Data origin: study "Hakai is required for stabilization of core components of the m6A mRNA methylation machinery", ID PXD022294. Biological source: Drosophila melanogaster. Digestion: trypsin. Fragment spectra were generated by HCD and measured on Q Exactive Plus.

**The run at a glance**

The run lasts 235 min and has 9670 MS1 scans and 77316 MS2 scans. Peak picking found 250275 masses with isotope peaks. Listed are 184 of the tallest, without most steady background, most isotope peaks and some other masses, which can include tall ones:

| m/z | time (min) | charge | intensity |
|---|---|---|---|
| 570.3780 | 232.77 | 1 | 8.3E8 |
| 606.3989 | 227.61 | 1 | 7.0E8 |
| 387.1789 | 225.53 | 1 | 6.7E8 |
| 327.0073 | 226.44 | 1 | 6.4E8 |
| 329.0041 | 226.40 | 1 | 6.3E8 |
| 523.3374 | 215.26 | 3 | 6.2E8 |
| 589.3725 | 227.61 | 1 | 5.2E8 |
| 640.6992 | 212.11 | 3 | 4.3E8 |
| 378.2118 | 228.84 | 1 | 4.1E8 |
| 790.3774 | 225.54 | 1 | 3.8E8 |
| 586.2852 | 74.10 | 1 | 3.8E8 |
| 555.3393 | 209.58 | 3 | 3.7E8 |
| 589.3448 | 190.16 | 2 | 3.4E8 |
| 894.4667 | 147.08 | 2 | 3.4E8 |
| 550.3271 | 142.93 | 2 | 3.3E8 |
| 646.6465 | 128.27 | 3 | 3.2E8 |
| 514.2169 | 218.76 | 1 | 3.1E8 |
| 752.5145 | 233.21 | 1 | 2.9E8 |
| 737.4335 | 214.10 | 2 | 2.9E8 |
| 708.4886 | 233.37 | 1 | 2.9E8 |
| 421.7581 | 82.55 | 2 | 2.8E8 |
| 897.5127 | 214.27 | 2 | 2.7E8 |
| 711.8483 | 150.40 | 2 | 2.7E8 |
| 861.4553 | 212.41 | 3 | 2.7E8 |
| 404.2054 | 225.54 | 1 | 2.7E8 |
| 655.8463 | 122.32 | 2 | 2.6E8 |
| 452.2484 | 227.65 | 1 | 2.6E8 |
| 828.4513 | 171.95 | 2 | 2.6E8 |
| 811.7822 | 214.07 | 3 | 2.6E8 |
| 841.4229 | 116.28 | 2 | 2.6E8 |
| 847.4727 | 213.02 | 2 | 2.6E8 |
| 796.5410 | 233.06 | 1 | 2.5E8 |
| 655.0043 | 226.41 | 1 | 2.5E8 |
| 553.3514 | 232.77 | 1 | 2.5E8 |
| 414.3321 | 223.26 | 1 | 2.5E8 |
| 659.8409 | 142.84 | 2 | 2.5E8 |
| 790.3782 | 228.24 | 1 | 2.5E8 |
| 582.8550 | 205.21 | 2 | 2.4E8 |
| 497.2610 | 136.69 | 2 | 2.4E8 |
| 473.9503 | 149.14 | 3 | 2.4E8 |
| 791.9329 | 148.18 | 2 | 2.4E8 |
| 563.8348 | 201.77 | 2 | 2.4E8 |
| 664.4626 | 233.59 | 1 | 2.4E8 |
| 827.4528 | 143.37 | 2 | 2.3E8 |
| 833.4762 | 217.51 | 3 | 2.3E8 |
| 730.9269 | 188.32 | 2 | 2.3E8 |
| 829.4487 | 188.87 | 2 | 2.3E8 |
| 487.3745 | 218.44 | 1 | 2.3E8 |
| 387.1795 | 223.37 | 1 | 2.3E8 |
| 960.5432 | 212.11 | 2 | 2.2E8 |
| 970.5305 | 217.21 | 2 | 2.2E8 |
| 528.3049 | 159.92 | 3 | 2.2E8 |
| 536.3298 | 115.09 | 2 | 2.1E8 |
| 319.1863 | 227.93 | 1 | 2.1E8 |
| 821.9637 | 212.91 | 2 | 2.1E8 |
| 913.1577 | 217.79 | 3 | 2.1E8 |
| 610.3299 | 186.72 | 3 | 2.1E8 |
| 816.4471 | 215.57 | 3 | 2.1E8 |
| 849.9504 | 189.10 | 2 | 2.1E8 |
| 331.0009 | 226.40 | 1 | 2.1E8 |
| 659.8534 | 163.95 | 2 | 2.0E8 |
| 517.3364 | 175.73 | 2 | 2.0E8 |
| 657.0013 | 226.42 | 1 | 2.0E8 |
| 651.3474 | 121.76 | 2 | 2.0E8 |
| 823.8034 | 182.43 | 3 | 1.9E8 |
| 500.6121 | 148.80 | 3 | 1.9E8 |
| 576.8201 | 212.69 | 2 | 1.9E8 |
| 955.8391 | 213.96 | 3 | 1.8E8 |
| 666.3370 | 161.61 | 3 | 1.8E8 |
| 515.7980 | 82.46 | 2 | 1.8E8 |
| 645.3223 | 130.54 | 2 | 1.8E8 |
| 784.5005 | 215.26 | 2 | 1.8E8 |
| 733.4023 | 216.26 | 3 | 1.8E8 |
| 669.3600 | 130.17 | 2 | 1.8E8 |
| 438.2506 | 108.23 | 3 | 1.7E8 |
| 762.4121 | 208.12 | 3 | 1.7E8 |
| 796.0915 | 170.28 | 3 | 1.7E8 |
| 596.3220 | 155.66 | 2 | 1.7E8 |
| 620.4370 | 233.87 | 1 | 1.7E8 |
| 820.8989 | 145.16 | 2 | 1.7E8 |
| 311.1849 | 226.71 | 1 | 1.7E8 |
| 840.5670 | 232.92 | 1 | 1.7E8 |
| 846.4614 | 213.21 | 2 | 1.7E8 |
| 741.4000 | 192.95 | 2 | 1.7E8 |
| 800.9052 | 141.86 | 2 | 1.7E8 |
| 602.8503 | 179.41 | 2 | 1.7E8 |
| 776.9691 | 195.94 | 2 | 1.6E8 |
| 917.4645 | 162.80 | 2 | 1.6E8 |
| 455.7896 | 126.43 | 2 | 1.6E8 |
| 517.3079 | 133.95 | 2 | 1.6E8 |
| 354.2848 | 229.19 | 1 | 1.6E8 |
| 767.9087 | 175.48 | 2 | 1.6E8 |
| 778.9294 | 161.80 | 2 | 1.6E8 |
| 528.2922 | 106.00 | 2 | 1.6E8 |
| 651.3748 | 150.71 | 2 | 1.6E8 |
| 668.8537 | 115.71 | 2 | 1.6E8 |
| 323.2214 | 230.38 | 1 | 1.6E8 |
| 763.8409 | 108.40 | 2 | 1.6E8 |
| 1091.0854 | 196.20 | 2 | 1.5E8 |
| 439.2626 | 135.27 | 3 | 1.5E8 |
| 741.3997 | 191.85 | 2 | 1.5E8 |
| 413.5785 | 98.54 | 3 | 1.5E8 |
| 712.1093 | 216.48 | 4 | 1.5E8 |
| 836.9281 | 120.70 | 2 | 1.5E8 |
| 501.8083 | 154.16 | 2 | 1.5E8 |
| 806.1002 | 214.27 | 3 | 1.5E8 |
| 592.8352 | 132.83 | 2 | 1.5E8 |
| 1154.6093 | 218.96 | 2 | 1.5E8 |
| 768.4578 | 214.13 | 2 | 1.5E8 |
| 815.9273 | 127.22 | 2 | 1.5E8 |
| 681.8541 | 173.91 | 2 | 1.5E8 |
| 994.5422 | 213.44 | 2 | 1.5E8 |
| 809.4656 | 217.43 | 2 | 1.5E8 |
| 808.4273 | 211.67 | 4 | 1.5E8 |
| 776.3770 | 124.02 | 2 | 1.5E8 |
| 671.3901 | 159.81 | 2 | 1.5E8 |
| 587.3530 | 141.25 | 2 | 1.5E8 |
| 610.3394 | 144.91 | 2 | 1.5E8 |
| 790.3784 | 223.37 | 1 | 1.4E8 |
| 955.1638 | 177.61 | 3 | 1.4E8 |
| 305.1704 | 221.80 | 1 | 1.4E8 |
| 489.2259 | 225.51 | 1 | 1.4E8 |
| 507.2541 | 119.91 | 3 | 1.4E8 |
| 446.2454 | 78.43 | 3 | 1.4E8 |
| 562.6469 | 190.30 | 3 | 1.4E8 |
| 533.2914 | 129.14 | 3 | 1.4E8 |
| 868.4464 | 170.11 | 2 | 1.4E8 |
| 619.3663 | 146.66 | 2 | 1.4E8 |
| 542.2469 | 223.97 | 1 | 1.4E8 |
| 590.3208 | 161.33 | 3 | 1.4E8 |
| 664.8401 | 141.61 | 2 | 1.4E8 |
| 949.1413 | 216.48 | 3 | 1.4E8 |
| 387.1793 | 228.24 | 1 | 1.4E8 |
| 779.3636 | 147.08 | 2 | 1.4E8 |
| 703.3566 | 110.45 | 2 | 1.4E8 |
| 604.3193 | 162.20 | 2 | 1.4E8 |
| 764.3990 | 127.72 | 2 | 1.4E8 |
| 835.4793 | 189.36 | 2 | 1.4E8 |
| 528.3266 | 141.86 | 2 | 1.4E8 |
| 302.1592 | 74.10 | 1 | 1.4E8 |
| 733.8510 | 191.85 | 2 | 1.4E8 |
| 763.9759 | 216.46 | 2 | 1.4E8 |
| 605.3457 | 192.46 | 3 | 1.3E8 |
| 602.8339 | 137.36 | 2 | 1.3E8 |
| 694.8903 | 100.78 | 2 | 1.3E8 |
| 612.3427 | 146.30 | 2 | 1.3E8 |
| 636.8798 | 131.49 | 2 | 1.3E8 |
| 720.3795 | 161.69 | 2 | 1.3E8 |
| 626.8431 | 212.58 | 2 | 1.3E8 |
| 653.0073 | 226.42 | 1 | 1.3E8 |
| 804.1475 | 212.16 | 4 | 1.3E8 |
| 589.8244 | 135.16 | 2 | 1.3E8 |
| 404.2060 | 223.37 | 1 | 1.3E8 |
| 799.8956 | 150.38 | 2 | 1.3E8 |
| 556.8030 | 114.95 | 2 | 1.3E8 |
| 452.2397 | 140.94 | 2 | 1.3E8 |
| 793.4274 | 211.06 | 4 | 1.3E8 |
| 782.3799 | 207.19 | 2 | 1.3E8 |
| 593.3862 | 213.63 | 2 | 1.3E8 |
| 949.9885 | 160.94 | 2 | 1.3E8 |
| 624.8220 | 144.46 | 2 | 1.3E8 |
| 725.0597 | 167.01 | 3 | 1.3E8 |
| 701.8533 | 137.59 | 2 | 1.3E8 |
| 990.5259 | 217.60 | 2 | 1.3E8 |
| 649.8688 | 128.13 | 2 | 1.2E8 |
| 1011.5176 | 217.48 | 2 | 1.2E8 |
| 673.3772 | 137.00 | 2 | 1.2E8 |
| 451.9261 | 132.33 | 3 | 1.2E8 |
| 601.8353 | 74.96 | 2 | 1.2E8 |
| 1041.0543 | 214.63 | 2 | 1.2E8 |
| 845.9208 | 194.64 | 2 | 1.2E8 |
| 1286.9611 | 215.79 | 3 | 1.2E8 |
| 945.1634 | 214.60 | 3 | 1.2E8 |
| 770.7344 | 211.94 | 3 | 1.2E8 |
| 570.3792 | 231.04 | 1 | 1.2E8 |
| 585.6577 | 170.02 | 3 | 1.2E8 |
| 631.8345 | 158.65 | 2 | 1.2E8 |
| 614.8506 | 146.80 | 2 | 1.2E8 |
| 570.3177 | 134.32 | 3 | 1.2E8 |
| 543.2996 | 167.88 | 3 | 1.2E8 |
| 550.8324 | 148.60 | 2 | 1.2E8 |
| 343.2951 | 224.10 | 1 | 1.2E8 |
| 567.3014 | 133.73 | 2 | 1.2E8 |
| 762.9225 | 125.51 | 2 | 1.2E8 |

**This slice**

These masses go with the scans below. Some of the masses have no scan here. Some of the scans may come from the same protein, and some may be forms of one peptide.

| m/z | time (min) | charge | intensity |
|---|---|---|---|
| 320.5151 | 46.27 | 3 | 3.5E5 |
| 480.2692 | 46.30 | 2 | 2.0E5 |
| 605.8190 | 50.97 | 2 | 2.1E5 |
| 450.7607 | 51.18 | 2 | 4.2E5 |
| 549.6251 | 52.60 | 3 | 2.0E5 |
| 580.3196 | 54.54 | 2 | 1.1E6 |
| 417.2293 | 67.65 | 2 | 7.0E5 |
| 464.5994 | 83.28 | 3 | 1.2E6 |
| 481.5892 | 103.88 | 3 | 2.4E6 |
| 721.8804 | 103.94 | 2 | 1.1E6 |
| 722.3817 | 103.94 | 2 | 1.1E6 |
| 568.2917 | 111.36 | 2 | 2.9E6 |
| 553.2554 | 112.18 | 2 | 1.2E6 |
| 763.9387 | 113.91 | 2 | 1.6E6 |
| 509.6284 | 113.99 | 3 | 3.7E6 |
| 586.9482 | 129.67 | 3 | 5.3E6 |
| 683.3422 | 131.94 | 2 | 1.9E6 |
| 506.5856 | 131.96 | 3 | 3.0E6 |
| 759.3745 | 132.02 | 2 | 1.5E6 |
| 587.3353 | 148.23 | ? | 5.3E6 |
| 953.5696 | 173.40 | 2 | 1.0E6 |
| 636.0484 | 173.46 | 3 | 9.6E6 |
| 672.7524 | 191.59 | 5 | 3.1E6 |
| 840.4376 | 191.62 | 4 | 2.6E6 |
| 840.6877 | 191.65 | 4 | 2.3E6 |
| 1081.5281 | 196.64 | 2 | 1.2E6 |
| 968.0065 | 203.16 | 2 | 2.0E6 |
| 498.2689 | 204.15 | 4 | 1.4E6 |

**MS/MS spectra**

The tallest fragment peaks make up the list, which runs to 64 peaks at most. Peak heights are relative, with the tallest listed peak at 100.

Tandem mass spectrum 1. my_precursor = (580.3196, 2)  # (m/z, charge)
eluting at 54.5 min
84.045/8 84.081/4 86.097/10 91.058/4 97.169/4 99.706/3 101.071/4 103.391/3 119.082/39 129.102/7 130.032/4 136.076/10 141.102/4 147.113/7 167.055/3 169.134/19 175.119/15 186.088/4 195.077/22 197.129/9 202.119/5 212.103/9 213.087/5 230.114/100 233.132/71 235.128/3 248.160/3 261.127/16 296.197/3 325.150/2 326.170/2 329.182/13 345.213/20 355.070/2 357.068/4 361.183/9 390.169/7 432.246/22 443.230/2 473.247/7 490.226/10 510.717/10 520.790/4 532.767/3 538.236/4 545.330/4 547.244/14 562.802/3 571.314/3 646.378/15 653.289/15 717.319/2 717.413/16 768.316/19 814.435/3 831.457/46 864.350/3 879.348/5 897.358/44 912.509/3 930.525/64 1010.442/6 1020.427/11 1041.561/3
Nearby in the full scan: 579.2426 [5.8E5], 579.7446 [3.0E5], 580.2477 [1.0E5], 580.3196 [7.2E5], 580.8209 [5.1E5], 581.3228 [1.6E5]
Ions assigned:
147.11	y1 +K
248.16	y2 +T
345.21	y3 +P
432.25	y4 +S
545.33	y5 +I
646.38	y6 +T
717.41	y7 +A
831.46	y8 +N
930.53	y9 +V
230.11	b2 +TQ
329.18	b3 +V
443.23	b4 +N
129.10	y1-H2O
814.44	y8-NH3
912.51	y9-H2O
1041.56	y10-NH3
520.79	y10-H2O++
212.10	b2-H2O
213.09	b2-NH3
202.12	a2
571.31	p-H2O++
186.09	int. NA
84.05	Q-NH3 immonium
84.08	K-NH3 immonium
86.10	L/I immonium
101.07	Q immonium
Likeliest peptide: TQVNATISPTK - confident
Probably co-isolated: M(+15.99)IEDYEADR (2+), giving y1 175.12, b2 261.13, y3 361.18, b3 390.17, y4 490.23, y5 653.29, y6 768.32, y7 897.36, y8 1010.44

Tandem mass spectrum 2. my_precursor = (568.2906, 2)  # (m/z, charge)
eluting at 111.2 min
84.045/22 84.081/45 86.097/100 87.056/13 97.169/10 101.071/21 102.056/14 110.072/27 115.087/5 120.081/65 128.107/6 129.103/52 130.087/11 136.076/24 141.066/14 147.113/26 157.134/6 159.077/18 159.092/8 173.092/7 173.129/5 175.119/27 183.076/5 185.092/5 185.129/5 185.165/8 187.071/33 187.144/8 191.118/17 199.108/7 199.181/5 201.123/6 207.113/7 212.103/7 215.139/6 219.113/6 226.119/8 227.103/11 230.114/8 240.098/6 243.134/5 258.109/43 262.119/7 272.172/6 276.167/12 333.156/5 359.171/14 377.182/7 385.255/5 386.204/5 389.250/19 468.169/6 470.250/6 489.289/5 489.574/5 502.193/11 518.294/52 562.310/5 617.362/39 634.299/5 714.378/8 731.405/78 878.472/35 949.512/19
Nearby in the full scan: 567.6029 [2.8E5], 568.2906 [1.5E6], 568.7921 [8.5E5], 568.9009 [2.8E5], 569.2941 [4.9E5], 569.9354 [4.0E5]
Ions assigned:
175.12	y1 +R
276.17	y2 +T
389.25	y3 +I
518.29	y4 +E
617.36	y5 +V
731.41	y6 +N
878.47	y7 +F
949.51	y8 +A
187.07	b2 +AD
258.11	b3 +A
714.38	y6-NH3
240.10	b3-H2O
502.19	b5-NH3
159.08	a2
230.11	a3
187.14	int. IT-CO
191.12	int. AF-CO
215.14	int. IT
219.11	int. AF
243.13	int. EI
262.12	int. FN
333.16	int. AFN
84.05	E-H2O immonium
86.10	L/I immonium
87.06	N immonium
102.06	E immonium
120.08	F immonium
Likeliest peptide: ADAFNVEITR - confident

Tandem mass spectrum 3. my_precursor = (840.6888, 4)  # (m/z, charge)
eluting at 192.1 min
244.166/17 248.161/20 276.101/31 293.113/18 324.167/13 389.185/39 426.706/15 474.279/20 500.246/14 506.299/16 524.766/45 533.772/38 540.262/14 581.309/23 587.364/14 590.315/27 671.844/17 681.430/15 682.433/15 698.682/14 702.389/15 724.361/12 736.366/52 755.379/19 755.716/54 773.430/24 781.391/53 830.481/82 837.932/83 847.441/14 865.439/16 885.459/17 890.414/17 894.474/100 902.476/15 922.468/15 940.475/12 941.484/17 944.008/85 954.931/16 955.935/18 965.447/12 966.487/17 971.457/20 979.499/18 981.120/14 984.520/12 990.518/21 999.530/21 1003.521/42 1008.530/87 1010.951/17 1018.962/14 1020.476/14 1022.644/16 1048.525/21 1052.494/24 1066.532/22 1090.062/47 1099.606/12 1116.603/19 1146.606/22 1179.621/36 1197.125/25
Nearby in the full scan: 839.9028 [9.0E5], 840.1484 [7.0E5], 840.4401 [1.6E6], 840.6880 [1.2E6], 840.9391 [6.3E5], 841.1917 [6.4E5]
Ions assigned:
248.16	y2 +TK
500.25	y4 +HD
847.44	y7 +PLH
781.39	y13++
837.93	y14++ +L
894.47	y15++ +I
944.01	y16++ +V
1008.53	y17++ +E
1090.06	y18++ +Y
1146.61	y19++ +L
1197.13	y20++ +T
990.52	y25+++
276.10	b2 +M(+15.99)Q
389.19	b3 +L
426.71	b7++
1066.53	b9 +LT
533.77	b9++
1179.62	b10 +L
590.32	b10++
671.84	b11++ +Y
736.37	b12++ +E
999.53	y17-H2O++
1048.53	b9-H2O
524.77	b9-H2O++
581.31	b10-H2O++
293.11	int. YE
Likeliest peptide: M(+15.99)QLPTHQLTLYEVILNDSLERPLHHDTK isolated at M+2 - confident

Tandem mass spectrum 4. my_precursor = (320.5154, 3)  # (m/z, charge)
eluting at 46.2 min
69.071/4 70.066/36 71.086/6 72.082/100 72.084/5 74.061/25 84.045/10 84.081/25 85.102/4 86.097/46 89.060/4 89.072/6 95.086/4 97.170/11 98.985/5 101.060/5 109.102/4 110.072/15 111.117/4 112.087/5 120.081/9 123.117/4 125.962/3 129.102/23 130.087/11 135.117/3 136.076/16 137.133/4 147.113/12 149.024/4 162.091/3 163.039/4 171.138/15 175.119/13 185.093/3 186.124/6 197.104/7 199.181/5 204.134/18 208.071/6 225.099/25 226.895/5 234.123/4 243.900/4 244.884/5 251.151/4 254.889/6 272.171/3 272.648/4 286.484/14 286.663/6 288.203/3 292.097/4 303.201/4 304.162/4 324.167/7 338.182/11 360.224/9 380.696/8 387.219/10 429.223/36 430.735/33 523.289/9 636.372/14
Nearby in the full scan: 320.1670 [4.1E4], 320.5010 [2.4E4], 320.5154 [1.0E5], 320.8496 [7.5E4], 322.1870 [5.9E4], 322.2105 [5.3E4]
Ions assigned:
147.11	y1 +K
74.06	y1++
204.13	y2 +G
303.20	y3 +V
360.22	y4 +G
523.29	y5 +Y
636.37	y6 +L
387.22	y7++ +H
430.74	y8++ +S
324.17	b3 +VSH
129.10	y1-H2O
130.09	y1-NH3
186.12	y2-H2O
197.10	int. SH-CO
225.10	int. SH
251.15	int. HL
338.18	int. SHL
72.08	V immonium
84.08	K-NH3 immonium
86.10	L/I immonium
110.07	H immonium
136.08	Y immonium
Likeliest peptide: VSHLYGVGK - confident

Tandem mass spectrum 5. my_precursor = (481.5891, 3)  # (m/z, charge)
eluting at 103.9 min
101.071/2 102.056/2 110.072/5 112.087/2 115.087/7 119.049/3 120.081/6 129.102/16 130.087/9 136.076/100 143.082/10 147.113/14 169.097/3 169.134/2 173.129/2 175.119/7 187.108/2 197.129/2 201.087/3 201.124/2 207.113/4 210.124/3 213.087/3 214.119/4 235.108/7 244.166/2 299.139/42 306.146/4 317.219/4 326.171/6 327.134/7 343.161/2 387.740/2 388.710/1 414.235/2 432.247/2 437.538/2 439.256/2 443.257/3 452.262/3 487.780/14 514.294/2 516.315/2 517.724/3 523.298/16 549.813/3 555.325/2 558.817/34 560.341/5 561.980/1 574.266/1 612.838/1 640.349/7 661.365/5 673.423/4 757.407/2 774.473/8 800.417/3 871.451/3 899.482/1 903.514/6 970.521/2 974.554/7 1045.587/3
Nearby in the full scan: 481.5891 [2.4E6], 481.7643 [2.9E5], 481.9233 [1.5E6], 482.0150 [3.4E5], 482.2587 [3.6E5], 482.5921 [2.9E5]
Ions assigned:
147.11	y1 +K
317.22	y3 +AV
432.25	y4 +D
560.34	y5 +K
673.42	y6 +L
774.47	y7 +T
387.74	y7++
903.51	y8 +E
452.26	y8++
974.55	y9 +A
487.78	y9++
1045.59	y10 +A
523.30	y10++
558.82	y11++ +A
640.35	y12++ +Y
327.13	b2 +YY
129.10	y1-H2O
130.09	y1-NH3
414.24	y4-H2O
443.26	y8-H2O++
514.29	y10-H2O++
549.81	y11-H2O++
299.14	a2
115.09	int. AA-CO
143.08	int. AA
201.09	int. AE
207.11	int. YA-CO
214.12	int. AAA
235.11	int. YA
306.15	int. YAA
343.16	int. AAAE
102.06	E immonium
136.08	Y immonium
Likeliest peptide: YYAAAETLKDAVK - confident

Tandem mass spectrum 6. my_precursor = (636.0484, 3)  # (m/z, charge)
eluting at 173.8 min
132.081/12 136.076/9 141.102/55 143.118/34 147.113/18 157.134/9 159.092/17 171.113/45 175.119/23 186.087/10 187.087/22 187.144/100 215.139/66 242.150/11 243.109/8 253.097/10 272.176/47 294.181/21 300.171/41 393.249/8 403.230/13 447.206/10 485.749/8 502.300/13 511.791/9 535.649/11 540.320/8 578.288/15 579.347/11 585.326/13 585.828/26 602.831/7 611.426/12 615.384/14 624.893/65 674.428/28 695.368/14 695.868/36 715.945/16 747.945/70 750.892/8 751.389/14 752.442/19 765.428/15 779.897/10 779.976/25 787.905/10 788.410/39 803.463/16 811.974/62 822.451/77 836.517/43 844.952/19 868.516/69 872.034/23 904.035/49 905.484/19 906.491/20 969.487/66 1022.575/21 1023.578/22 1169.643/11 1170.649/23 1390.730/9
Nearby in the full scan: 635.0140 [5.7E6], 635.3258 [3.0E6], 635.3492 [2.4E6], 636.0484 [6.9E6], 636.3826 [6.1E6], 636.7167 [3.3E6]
Ions assigned:
175.12	y1 +R
611.43	y5
624.89	y11++
674.43	y12++ +V
747.95	y13++ +M(+15.99)
811.97	y14++ +Q
868.52	y15++ +L
579.35	y15+++
904.04	y16++ +A
171.11	b2 +VA
715.95	y13-CH4SO++
779.98	y14-CH4SO++
803.46	y14-NH3++
836.52	y15-CH4SO++
872.03	y16-CH4SO++
143.12	a2
Likeliest peptide: VALQM(+15.99)VPRPSLSPLLIR - confident
Probably co-isolated: TLIGQGYFGNVHLVVER (3+), giving b2 215.14, y3 403.23, y4 502.30, y5 615.38, y6 752.44, y9 1022.58, y10 1169.64

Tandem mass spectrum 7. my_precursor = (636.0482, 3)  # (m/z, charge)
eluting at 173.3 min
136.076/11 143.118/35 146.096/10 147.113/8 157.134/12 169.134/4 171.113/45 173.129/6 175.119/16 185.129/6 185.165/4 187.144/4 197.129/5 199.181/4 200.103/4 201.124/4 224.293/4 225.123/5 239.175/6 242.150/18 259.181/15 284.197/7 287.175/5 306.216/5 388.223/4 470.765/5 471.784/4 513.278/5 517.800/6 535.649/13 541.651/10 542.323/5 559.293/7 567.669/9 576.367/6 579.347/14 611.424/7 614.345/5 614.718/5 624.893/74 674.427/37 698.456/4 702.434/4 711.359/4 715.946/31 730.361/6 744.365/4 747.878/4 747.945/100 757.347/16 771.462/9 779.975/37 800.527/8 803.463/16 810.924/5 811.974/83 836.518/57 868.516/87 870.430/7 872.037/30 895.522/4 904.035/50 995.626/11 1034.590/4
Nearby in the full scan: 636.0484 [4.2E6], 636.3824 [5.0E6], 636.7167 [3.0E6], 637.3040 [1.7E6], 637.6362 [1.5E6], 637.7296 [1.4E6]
The same precursor as scan 6. The peaks in common include scan 6's y5, y11++, y12++, y13++, y14++, y15++, y15+++ and y16++.
Ions assigned:
175.12	y1 +R
611.42	y5
306.22	y5++
698.46	y6 +S
995.63	y9 +PSL
576.37	y10++ +R
624.89	y11++ +P
674.43	y12++ +V
747.95	y13++ +M(+15.99)
811.97	y14++ +Q
541.65	y14+++
868.52	y15++ +L
579.35	y15+++
904.04	y16++ +A
171.11	b2 +VA
284.20	b3 +L
559.29	b5 +QM(+15.99)
715.95	y13-CH4SO++
779.98	y14-CH4SO++
803.46	y14-NH3++
836.52	y15-CH4SO++
872.04	y16-CH4SO++
895.52	y16-NH3++
143.12	a2
614.72	p-CH4SO+++
157.13	int. AL-CO
169.13	int. VP-CO
173.13	int. SL-CO
185.13	int. AL
197.13	int. VP
201.12	int. SL
242.15	int. LQ
Likeliest peptide: VALQM(+15.99)VPRPSLSPLLIR - confident

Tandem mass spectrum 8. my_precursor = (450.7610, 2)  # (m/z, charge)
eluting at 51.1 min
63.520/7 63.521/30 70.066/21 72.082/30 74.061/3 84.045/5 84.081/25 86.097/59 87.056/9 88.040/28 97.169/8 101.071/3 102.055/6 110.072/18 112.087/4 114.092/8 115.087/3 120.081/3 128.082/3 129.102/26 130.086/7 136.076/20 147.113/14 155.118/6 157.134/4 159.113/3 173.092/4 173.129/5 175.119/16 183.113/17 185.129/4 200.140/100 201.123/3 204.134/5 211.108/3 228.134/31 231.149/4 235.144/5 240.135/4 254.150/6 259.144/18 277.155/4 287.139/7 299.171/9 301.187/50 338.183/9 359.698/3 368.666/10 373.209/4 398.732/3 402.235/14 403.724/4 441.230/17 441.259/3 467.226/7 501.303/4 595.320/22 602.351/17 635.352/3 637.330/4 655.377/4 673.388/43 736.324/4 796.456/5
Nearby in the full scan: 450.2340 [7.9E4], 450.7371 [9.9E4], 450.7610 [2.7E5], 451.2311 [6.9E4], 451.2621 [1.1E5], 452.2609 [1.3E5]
Ions assigned:
147.11	y1 +K
204.13	y2 +G
301.19	y3 +P
402.24	y4 +T
501.30	y5 +V
602.35	y6 +T
673.39	y7 +A
228.13	b2 +NL
299.17	b3 +A
129.10	y1-H2O
130.09	y1-NH3
655.38	y7-H2O
211.11	b2-NH3
87.06	a1
200.14	a2
157.13	int. LA-CO
173.09	int. AT
173.13	int. TV-CO
183.11	int. TV-H2O
185.13	int. LA
201.12	int. TV
373.21	int. ATVT
70.07	P immonium
72.08	V immonium
74.06	T immonium
84.08	K-NH3 immonium
86.10	L/I immonium
Likeliest peptide: NLATVTPGK - confident

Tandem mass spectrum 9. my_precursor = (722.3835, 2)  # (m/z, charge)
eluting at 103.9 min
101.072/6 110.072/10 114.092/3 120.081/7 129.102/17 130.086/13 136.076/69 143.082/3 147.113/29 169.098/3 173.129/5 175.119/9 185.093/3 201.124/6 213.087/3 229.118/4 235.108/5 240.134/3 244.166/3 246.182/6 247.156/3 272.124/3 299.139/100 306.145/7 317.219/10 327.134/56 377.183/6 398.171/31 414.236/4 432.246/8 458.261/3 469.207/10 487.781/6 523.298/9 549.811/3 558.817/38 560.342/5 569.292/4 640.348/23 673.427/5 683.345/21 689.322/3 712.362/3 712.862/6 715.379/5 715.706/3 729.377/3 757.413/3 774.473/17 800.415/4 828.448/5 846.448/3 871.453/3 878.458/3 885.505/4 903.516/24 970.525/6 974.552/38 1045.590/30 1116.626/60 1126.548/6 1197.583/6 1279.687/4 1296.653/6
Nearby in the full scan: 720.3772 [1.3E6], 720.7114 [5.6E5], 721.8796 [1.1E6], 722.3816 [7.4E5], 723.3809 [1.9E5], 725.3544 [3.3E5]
Ions assigned:
147.11	y1 +K
246.18	y2 +V
317.22	y3 +A
432.25	y4 +D
560.34	y5 +K
673.43	y6 +L
774.47	y7 +T
903.52	y8 +E
974.55	y9 +A
487.78	y9++
1045.59	y10 +A
523.30	y10++
1116.63	y11 +A
558.82	y11++
1279.69	y12 +Y
640.35	y12++
327.13	b2 +YY
398.17	b3 +A
469.21	b4 +A
1126.55	b10
1197.58	b11 +A
1296.65	b12 +V
129.10	y1-H2O
130.09	y1-NH3
414.24	y4-H2O
885.51	y8-H2O
549.81	y11-H2O++
299.14	a2
143.08	int. AA
235.11	int. YA
272.12	int. AAE
306.15	int. YAA
377.18	int. YAAA
458.26	int. TLKD
136.08	Y immonium
Likeliest peptide: YYAAAETLKDAVK isolated at M+1 - confident

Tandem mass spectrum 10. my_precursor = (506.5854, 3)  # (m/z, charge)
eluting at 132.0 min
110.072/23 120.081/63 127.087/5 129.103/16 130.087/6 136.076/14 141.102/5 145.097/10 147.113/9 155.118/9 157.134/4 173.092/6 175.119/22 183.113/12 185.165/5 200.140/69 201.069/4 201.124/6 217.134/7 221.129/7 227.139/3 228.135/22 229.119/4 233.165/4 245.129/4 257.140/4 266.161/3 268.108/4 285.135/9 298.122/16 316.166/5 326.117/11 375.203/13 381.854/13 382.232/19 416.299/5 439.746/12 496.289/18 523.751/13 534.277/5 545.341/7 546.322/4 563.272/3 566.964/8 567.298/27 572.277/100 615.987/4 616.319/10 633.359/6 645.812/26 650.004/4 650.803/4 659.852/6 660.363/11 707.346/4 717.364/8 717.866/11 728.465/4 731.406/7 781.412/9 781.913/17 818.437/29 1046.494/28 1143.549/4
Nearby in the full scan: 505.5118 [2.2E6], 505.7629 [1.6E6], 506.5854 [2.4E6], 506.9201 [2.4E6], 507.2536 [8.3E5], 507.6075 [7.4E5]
Ions assigned:
175.12	y1 +R
416.30	y3 +IK
545.34	y4 +E
660.36	y5 +D
731.41	y6 +A
818.44	y7 +S
1046.49	y8 +C(+125.05)
523.75	y8++
1143.55	y9 +P
572.28	y9++
381.85	y9+++
645.81	y10++ +F
228.14	b2 +NL
375.20	b3 +F
563.27	y9-H2O++
200.14	a2
217.13	int. FP-CO
245.13	int. FP
298.12	int. PC(+125.05)-CO
326.12	int. PC(+125.05)
120.08	F immonium
Likeliest peptide: NLFPC(+125.05)SADEIKR - confident

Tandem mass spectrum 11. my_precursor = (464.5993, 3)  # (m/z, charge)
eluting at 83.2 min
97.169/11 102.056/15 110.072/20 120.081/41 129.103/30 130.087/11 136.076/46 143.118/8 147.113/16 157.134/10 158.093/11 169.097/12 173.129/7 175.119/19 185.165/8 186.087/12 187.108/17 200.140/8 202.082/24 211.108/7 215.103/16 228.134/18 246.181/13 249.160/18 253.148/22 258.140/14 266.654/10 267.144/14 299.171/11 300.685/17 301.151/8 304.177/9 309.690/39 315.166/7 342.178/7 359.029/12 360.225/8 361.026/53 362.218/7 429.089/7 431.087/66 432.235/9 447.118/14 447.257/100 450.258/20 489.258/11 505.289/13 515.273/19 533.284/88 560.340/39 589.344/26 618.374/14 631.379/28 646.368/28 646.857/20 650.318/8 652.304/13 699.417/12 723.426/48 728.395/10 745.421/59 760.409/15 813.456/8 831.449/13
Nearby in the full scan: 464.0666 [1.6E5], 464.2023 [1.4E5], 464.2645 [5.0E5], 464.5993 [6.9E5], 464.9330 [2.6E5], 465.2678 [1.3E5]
Ions assigned:
147.11	y1 +K
246.18	y2 +V
360.23	y3 +N
447.26	y4 +S
560.34	y5 +I
631.38	y6 +A
745.42	y7 +N
304.18	b2 +FR
432.24	b3 +Q
533.28	b4 +T
267.14	b4++
646.37	b5 +I
760.41	b6 +N
831.45	b7 +A
129.10	y1-H2O
130.09	y1-NH3
728.40	y7-NH3
515.27	b4-H2O
258.14	b4-H2O++
505.29	a4
618.37	a5
158.09	int. NA-CO
186.09	int. NA
200.14	int. IN-CO
202.08	int. SN
228.13	int. IN
299.17	int. INA
301.15	int. SNV
315.17	int. ISN
120.08	F immonium
Likeliest peptide: FRQTINAISNVK isolated at M+1 - confident

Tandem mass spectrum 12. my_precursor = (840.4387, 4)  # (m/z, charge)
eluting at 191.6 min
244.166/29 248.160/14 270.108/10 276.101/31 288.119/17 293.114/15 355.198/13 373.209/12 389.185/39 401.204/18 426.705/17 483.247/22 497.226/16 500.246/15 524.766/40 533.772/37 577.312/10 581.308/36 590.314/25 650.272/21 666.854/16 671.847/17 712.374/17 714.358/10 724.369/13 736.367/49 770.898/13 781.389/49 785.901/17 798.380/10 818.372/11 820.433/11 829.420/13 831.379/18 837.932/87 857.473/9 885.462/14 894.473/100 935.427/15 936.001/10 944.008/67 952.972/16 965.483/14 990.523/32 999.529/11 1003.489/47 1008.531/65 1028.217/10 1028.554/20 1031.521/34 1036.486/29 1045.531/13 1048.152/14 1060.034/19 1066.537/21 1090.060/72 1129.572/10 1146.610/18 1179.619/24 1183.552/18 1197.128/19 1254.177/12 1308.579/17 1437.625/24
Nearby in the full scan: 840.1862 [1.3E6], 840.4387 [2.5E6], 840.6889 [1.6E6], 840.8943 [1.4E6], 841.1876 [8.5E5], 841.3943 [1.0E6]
Ions assigned:
248.16	y2 +TK
500.25	y4 +HD
666.85	y11++
724.37	y12++ +D
781.39	y13++ +N
837.93	y14++ +L
894.47	y15++ +I
944.01	y16++ +V
1008.53	y17++ +E
1090.06	y18++ +Y
1146.61	y19++ +L
1197.13	y20++ +T
990.52	y25+++
1028.22	y26+++ +L
276.10	b2 +M(+15.99)Q
389.19	b3 +L
426.71	b7++
965.48	b8 +L
483.25	b8++
1066.54	b9 +T
533.77	b9++
1179.62	b10 +L
590.31	b10++
671.85	b11++ +Y
736.37	b12++ +E
785.90	b13++ +V
885.46	y15-H2O++
999.53	y17-H2O++
524.77	b9-H2O++
581.31	b10-H2O++
293.11	int. YE
577.31	int. PTHQL
1028.55	y26+++ 13C
Likeliest peptide: M(+15.99)QLPTHQLTLYEVILNDSLERPLHHDTK isolated at M+1 - confident

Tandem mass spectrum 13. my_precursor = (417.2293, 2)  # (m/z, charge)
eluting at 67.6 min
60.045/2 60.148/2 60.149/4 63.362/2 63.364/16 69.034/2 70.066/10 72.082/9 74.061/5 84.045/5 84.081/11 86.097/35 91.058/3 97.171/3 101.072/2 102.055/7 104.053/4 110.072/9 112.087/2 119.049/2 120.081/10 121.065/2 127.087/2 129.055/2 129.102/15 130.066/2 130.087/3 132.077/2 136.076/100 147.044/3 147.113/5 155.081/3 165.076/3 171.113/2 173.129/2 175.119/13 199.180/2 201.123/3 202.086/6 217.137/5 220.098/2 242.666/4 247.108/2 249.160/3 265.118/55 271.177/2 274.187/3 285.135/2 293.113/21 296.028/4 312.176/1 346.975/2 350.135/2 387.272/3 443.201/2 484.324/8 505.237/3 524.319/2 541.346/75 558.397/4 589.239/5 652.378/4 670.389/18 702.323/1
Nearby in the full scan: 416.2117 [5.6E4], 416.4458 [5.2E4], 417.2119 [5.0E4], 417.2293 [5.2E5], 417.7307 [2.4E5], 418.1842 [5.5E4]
Ions assigned:
175.12	y1 +R
274.19	y2 +V
387.27	y3 +L
484.32	y4 +P
242.67	y4++
541.35	y5 +G
271.18	y5++
670.39	y6 +E
293.11	b2 +YE
350.14	b3 +G
524.32	y5-NH3
652.38	y6-H2O
265.12	a2
127.09	int. GP-CO
155.08	int. GP
70.07	P immonium
72.08	V immonium
84.05	E-H2O immonium
86.10	L/I immonium
102.06	E immonium
112.09	R-NH3 immonium
136.08	Y immonium
Likeliest peptide: YEGPLVR - confident

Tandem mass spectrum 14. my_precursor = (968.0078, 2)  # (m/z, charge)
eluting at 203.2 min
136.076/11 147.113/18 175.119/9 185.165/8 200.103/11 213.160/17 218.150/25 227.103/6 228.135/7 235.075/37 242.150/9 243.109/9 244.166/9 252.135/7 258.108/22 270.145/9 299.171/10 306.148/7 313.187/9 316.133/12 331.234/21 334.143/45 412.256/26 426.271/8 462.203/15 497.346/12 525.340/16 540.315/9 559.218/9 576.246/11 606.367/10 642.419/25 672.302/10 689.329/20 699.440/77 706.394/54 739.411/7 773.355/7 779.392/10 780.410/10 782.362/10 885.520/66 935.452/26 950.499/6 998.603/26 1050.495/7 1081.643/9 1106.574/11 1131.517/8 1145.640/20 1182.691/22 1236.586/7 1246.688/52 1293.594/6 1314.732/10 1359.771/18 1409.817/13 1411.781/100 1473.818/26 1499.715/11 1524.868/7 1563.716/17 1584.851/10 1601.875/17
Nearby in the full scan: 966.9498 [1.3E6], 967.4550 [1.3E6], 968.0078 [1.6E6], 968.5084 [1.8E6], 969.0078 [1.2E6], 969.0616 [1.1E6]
Ions assigned:
147.11	y1 +K
218.15	y2 +A
331.23	y3 +L
642.42	y6 +PTL
699.44	y7 +G
885.52	y8 +W
998.60	y9 +I
1145.64	y10 +M(+15.99)
1246.69	y11 +T
1359.77	y12 +L
1473.82	y13 +N
1601.88	y14 +Q
235.08	b2 +M(+15.99)S
334.14	b3 +V
462.20	b4 +Q
576.25	b5 +N
689.33	b6 +L
1050.50	b9 +TM(+15.99)I
1236.59	b10 +W
1293.59	b11 +G
1081.64	y10-CH4SO
1182.69	y11-CH4SO
1409.82	y13-CH4SO
1584.85	y14-NH3
270.15	b3-CH4SO
316.13	b3-H2O
559.22	b5-NH3
672.30	b6-NH3
773.36	b7-NH3
306.15	a3
228.14	int. VQ
243.11	int. QN
Likeliest peptide: M(+15.99)SVQNLTM(+15.99)IWGPTLLAK - confident

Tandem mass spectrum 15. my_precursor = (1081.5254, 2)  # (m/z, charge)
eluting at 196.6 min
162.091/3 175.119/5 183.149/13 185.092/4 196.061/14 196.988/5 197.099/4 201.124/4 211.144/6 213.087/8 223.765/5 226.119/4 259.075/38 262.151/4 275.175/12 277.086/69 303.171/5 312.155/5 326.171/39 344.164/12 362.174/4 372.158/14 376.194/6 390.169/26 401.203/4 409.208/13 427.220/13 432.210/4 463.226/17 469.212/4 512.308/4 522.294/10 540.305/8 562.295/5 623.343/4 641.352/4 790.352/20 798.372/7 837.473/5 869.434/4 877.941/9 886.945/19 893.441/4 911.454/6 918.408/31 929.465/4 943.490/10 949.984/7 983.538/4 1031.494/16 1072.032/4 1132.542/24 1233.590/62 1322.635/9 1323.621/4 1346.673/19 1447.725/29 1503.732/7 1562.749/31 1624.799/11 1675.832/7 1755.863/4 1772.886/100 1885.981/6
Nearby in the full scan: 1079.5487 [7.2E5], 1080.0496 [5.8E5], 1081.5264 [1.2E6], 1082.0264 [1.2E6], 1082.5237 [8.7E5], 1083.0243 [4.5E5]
Ions assigned:
175.12	y1 +R
262.15	y2 +S
376.19	y3 +N
463.23	y4 +S
562.30	y5 +V
790.35	y6 +C(+125.05)
918.41	y7 +Q
1031.49	y8 +L
1132.54	y9 +T
1233.59	y10 +T
1346.67	y11 +I
1447.73	y12 +T
1562.75	y13 +D
1675.83	y14 +L
1772.89	y15 +P
886.95	y15++
1885.98	y16 +I
943.49	y16++
277.09	b2 +EM(+15.99)
390.17	b3 +I
929.47	b8
1755.86	y15-NH3
877.94	y15-H2O++
213.09	b2-CH4SO
259.08	b2-H2O
326.17	b3-CH4SO
372.16	b3-H2O
469.21	b4-H2O
798.37	b7-H2O
911.45	b8-H2O
362.17	a3
183.15	int. IP-CO
211.14	int. IP
427.22	int. PLDT
540.31	int. PLDTI
641.35	int. PLDTIT
Likeliest peptide: EM(+15.99)IPLDTITTLQC(+125.05)VSNSR - confident

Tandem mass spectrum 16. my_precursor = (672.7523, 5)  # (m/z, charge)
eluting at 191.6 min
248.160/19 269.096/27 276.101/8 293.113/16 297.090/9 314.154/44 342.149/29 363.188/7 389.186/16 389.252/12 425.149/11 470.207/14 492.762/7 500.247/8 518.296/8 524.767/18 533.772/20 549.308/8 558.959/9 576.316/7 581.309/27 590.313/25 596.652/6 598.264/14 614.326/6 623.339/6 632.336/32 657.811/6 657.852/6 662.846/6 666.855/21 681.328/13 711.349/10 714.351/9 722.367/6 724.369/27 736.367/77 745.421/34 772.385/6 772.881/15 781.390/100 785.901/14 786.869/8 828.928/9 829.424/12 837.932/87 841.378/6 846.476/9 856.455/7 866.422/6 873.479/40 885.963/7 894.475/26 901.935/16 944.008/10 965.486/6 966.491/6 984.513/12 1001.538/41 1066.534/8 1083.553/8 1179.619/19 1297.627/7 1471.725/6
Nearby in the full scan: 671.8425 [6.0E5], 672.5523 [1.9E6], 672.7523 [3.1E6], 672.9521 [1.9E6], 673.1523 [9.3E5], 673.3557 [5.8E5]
Ions assigned:
248.16	y2 +TK
363.19	y3 +D
500.25	y4 +H
623.34	y10++
666.86	y11++ +S
724.37	y12++ +D
781.39	y13++ +N
837.93	y14++ +L
558.96	y14+++
894.48	y15++ +I
596.65	y15+++
944.01	y16++ +V
276.10	b2 +M(+15.99)Q
389.19	b3 +L
965.49	b8
1066.53	b9 +T
533.77	b9++
1179.62	b10 +L
590.31	b10++
1471.73	b12 +YE
736.37	b12++
785.90	b13++ +V
829.42	y7-H2O
657.85	y11-H2O++
772.39	y13-H2O++
772.88	y13-NH3++
828.93	y14-H2O++
885.96	y15-NH3++
524.77	b9-H2O++
581.31	b10-H2O++
662.85	b11-H2O++
293.11	int. YE
966.49	b8 13C
Likeliest peptide: M(+15.99)QLPTHQLTLYEVILNDSLERPLHHDTK isolated at M+2 - confident

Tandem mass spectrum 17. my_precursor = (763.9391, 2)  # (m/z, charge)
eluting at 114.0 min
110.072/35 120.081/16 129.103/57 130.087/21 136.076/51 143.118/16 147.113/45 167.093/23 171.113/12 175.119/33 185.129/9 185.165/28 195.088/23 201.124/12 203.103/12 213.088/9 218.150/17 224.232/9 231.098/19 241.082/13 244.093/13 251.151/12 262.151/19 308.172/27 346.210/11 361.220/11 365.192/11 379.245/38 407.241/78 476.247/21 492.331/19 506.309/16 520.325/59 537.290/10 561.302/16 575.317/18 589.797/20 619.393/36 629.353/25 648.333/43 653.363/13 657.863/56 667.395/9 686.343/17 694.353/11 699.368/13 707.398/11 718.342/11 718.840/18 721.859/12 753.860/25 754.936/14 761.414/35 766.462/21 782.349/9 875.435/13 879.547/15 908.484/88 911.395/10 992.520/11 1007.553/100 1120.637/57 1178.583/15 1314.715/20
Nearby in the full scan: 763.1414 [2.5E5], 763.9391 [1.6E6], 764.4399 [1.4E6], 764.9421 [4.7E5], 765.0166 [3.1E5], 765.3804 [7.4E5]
Ions assigned:
147.11	y1 +K
218.15	y2 +A
346.21	y3 +Q
561.30	y5 +SQ
648.33	y6 +S
761.41	y7 +I
908.48	y8 +F
1007.55	y9 +V
1120.64	y10 +L
629.35	y11++ +H
1314.72	y12 +G
657.86	y12++
707.40	y13++ +V
407.24	b4
520.33	b5 +L
619.39	b6 +V
766.46	b7 +F
879.55	b8 +I
129.10	y1-H2O
130.09	y1-NH3
201.12	y2-NH3
185.17	a2
379.25	a4
492.33	a5
754.94	p-H2O++
167.09	int. GH-CO
195.09	int. GH
251.15	int. HL
308.17	int. GHL
110.07	H immonium
120.08	F immonium
Likeliest peptide: IVGHLVFISSQQAK - confident

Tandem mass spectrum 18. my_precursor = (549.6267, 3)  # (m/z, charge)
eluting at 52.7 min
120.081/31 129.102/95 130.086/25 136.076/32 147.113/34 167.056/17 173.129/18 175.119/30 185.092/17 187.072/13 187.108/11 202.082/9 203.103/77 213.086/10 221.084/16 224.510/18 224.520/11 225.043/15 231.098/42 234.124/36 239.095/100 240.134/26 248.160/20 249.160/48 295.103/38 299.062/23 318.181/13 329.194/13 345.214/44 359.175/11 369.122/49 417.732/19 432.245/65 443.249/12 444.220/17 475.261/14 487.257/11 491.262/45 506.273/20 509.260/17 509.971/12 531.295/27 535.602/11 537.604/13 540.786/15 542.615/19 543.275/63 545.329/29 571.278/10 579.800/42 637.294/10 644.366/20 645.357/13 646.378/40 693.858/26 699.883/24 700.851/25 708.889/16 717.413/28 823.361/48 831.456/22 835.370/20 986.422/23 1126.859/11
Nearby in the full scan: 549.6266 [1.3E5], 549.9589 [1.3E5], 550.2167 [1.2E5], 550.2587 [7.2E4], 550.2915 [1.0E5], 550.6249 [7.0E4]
Relative to scan 1, this peptide measures about 487.23 Da heavier. The peaks in common include scan 1's y1, y2, y3, y4, y5, y6, y7 and y8.
Ions assigned:
147.11	y1 +K
248.16	y2 +T
345.21	y3 +P
432.25	y4 +S
545.33	y5 +I
646.38	y6 +T
717.41	y7 +A
831.46	y8 +N
644.37	y12++
708.89	y13++ +E
231.10	b2 +TE
359.18	b6++
129.10	y1-H2O
130.09	y1-NH3
699.88	y13-H2O++
213.09	b2-H2O
571.28	b5-H2O
203.10	a2
Likeliest peptide: TEEKTQVNATISPTK - confident

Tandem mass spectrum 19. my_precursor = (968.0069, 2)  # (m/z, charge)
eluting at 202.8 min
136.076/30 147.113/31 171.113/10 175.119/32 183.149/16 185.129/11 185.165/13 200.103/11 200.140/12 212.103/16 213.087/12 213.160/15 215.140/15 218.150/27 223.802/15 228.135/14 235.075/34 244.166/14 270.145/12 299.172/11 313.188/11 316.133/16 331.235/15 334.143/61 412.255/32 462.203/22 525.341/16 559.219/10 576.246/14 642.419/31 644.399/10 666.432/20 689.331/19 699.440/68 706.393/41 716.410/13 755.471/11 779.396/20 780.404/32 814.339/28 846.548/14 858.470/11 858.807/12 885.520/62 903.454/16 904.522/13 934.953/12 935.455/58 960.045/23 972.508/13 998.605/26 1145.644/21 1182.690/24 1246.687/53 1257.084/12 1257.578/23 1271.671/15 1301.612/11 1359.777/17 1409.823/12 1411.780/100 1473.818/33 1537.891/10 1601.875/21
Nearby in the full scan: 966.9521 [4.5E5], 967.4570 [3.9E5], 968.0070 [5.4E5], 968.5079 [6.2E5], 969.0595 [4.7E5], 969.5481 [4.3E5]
Same precursor as scan 14 and at about the same time. The peaks in common include scan 14's y7, y8, y9, y10, y11, y12, y13 and y14.
Ions assigned:
147.11	y1 +K
218.15	y2 +A
331.24	y3 +L
642.42	y6 +PTL
699.44	y7 +G
885.52	y8 +W
998.61	y9 +I
1145.64	y10 +M(+15.99)
1246.69	y11 +T
1359.78	y12 +L
1473.82	y13 +N
1601.88	y14 +Q
235.08	b2 +M(+15.99)S
334.14	b3 +V
462.20	b4 +Q
576.25	b5 +N
689.33	b6 +L
200.14	y2-H2O
1182.69	y11-CH4SO
1409.82	y13-CH4SO
270.15	b3-CH4SO
316.13	b3-H2O
559.22	b5-NH3
Likeliest peptide: M(+15.99)SVQNLTM(+15.99)IWGPTLLAK - confident

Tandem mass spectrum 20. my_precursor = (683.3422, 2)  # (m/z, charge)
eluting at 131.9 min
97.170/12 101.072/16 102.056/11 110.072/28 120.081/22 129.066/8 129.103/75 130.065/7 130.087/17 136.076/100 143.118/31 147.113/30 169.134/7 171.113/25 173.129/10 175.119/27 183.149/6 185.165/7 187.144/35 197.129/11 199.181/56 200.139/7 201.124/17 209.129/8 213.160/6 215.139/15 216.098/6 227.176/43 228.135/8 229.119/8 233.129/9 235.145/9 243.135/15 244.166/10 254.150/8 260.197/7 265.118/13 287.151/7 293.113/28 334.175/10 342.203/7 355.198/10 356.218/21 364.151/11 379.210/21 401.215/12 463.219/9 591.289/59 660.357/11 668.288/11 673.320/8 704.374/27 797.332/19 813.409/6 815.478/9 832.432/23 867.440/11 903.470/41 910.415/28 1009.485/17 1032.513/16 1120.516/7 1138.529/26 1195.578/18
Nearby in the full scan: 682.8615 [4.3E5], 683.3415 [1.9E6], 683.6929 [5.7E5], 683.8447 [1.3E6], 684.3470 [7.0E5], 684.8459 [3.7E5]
Ions assigned:
175.12	y1 +R
379.21	y3 +GF
591.29	y5 +PD
704.37	y6 +L
832.43	y7 +Q
903.47	y8 +A
1032.51	y9 +E
1195.58	y10 +Y
171.11	b2 +AV
334.18	b3 +Y
463.22	b4 +E
143.12	a2
364.15	int. YEA
101.07	Q immonium
102.06	E immonium
120.08	F immonium
136.08	Y immonium
Likeliest peptide: AVYEAQLPDGFR - confident

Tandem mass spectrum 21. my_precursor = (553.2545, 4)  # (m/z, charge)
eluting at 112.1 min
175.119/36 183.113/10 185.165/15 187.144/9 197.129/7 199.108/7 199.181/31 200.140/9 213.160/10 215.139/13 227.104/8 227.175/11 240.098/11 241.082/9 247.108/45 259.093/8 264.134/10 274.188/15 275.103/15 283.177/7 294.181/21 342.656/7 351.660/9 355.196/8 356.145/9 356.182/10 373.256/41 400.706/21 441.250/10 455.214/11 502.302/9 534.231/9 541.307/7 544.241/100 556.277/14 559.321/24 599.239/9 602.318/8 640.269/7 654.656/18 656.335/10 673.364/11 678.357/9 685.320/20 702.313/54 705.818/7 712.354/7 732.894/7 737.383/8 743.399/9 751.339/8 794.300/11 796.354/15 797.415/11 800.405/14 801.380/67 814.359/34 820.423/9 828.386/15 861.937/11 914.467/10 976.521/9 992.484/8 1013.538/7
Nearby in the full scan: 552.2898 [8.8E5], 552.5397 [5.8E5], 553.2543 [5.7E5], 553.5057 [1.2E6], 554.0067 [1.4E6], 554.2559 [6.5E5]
Ions assigned: no ion series assigned
Likeliest peptide: no reliable match

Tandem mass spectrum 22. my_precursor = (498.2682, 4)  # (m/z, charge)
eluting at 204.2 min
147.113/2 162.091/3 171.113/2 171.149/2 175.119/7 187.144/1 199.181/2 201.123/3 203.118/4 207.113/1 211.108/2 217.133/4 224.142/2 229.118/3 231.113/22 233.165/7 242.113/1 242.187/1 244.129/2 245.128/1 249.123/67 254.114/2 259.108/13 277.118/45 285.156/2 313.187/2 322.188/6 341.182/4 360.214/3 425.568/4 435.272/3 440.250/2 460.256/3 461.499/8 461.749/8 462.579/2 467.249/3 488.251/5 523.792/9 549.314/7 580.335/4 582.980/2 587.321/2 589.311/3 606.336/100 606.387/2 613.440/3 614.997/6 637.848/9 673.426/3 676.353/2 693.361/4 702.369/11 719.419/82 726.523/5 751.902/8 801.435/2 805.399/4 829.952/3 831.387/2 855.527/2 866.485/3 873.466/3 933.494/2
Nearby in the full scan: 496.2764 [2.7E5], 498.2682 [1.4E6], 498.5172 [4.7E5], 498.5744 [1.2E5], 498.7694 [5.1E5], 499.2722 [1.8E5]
Ions assigned:
147.11	y1 +K
676.35	y5
805.40	y6 +E
933.49	y7 +K
467.25	y7++
523.79	y8++ +L
580.34	y9++ +I
637.85	y10++ +D
425.57	y10+++
702.37	y11++ +E
751.90	y12++ +V
801.44	y13++ +V
829.95	y14++ +G
873.47	y15++ +S
615.00	y16+++ +P
461.50	y16++++
245.13	b2 +FP
488.25	b5 +SGV
587.32	b6 +V
831.39	b8 +ED
693.36	y11-H2O++
217.13	a2
460.26	a5
461.75	y16++++ 13C
Likeliest peptide: FPSGVVEDILKEMQNRK - confident

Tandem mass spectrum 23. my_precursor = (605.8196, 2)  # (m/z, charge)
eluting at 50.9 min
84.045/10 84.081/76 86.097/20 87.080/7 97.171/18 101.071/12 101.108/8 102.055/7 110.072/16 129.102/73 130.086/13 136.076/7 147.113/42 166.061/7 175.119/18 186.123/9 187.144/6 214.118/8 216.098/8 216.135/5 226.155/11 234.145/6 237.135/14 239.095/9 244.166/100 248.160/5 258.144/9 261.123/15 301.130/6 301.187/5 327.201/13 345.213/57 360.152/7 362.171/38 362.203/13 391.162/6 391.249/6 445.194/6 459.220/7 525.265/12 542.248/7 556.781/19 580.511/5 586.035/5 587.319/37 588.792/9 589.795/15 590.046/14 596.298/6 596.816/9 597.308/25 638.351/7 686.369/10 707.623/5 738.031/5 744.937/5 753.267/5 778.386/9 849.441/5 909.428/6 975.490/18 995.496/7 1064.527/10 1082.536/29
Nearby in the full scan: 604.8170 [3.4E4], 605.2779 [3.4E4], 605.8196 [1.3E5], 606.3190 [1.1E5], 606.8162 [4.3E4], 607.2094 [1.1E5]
Ions assigned:
147.11	y1 +K
362.20	y3 +SQ
525.27	y4 +Y
638.35	y5 +I
995.50	y8 +DEL
1082.54	y9 +S
216.14	b2 +KS
686.37	b6
849.44	b7 +Y
1064.53	b9 +SQ
129.10	y1-H2O
130.09	y1-NH3
258.14	y2-NH3
101.11	a1
596.82	p-H2O++
597.31	p-NH3++
445.19	int. SDEL
84.05	E-H2O immonium
84.08	K-NH3 immonium
86.10	L/I immonium
101.07	Q immonium
102.06	E immonium
136.08	Y immonium
Likeliest peptide: KSDELIYSQK - confident

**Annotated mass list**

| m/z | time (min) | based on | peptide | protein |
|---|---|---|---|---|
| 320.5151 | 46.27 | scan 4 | VSHLYGVGK | RhoGAP15B |
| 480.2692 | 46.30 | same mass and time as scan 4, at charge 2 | VSHLYGVGK | RhoGAP15B |
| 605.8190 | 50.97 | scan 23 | KSDELIYSQK | RhoGAP15B |
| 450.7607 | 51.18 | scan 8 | NLATVTPGK | RhoGAP15B |
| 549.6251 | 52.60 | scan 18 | TEEKTQVNATISPTK | RhoGAP15B |
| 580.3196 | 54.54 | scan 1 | TQVNATISPTK | RhoGAP15B |
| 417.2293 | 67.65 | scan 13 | YEGPLVR | RhoGAP15B |
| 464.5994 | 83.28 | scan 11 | FRQTINAISNVK isolated at M+1 | RhoGAP15B |
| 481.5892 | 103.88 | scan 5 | YYAAAETLKDAVK | RhoGAP15B |
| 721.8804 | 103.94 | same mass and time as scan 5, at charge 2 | YYAAAETLKDAVK | RhoGAP15B |
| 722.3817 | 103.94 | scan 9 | YYAAAETLKDAVK isolated at M+1 | RhoGAP15B |
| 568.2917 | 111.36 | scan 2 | ADAFNVEITR | RhoGAP15B |
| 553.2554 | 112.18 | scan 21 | no label | - |
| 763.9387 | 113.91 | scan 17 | IVGHLVFISSQQAK | RhoGAP15B |
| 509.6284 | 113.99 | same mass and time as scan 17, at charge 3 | IVGHLVFISSQQAK | RhoGAP15B |
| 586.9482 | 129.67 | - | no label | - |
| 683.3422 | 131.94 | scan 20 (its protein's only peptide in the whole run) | AVYEAQLPDGFR | RE02759p (Q8SWV3) (rests on one peptide) |
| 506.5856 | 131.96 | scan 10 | NLFPC(+125.05)SADEIKR | RhoGAP15B |
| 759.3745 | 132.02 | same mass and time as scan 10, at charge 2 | NLFPC(+125.05)SADEIKR | RhoGAP15B |
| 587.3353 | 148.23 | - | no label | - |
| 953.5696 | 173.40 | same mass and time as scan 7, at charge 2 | VALQM(+15.99)VPRPSLSPLLIR | RhoGAP15B |
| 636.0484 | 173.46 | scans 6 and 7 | VALQM(+15.99)VPRPSLSPLLIR | RhoGAP15B |
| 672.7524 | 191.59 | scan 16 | M(+15.99)QLPTHQLTLYEVILNDSLERPLHHDTK isolated at M+2 | RhoGAP15B |
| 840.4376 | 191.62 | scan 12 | M(+15.99)QLPTHQLTLYEVILNDSLERPLHHDTK isolated at M+1 | RhoGAP15B |
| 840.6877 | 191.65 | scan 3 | M(+15.99)QLPTHQLTLYEVILNDSLERPLHHDTK isolated at M+2 | RhoGAP15B |
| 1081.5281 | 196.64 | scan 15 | EM(+15.99)IPLDTITTLQC(+125.05)VSNSR | RhoGAP15B |
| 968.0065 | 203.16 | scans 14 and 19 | M(+15.99)SVQNLTM(+15.99)IWGPTLLAK | RhoGAP15B |
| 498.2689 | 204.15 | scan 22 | FPSGVVEDILKEMQNRK | RhoGAP15B |

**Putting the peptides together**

- Scans 1, 2, 3, 4, 5, 6, 7, 8, 9, 10, 11, 12, 13, 14, 15, 16, 17, 18, 19, 22 and 23: 16 peptides of SD08167p (RhoGAP15B, Q8T3K2). These scans cover residues 468-479, 503-543, 564-581, 630-638, 823-832, 897-910, 913-939, 953-964, 975-987, 1006-1020, 1033-1060 and 1098-1106 of its 1226 residues.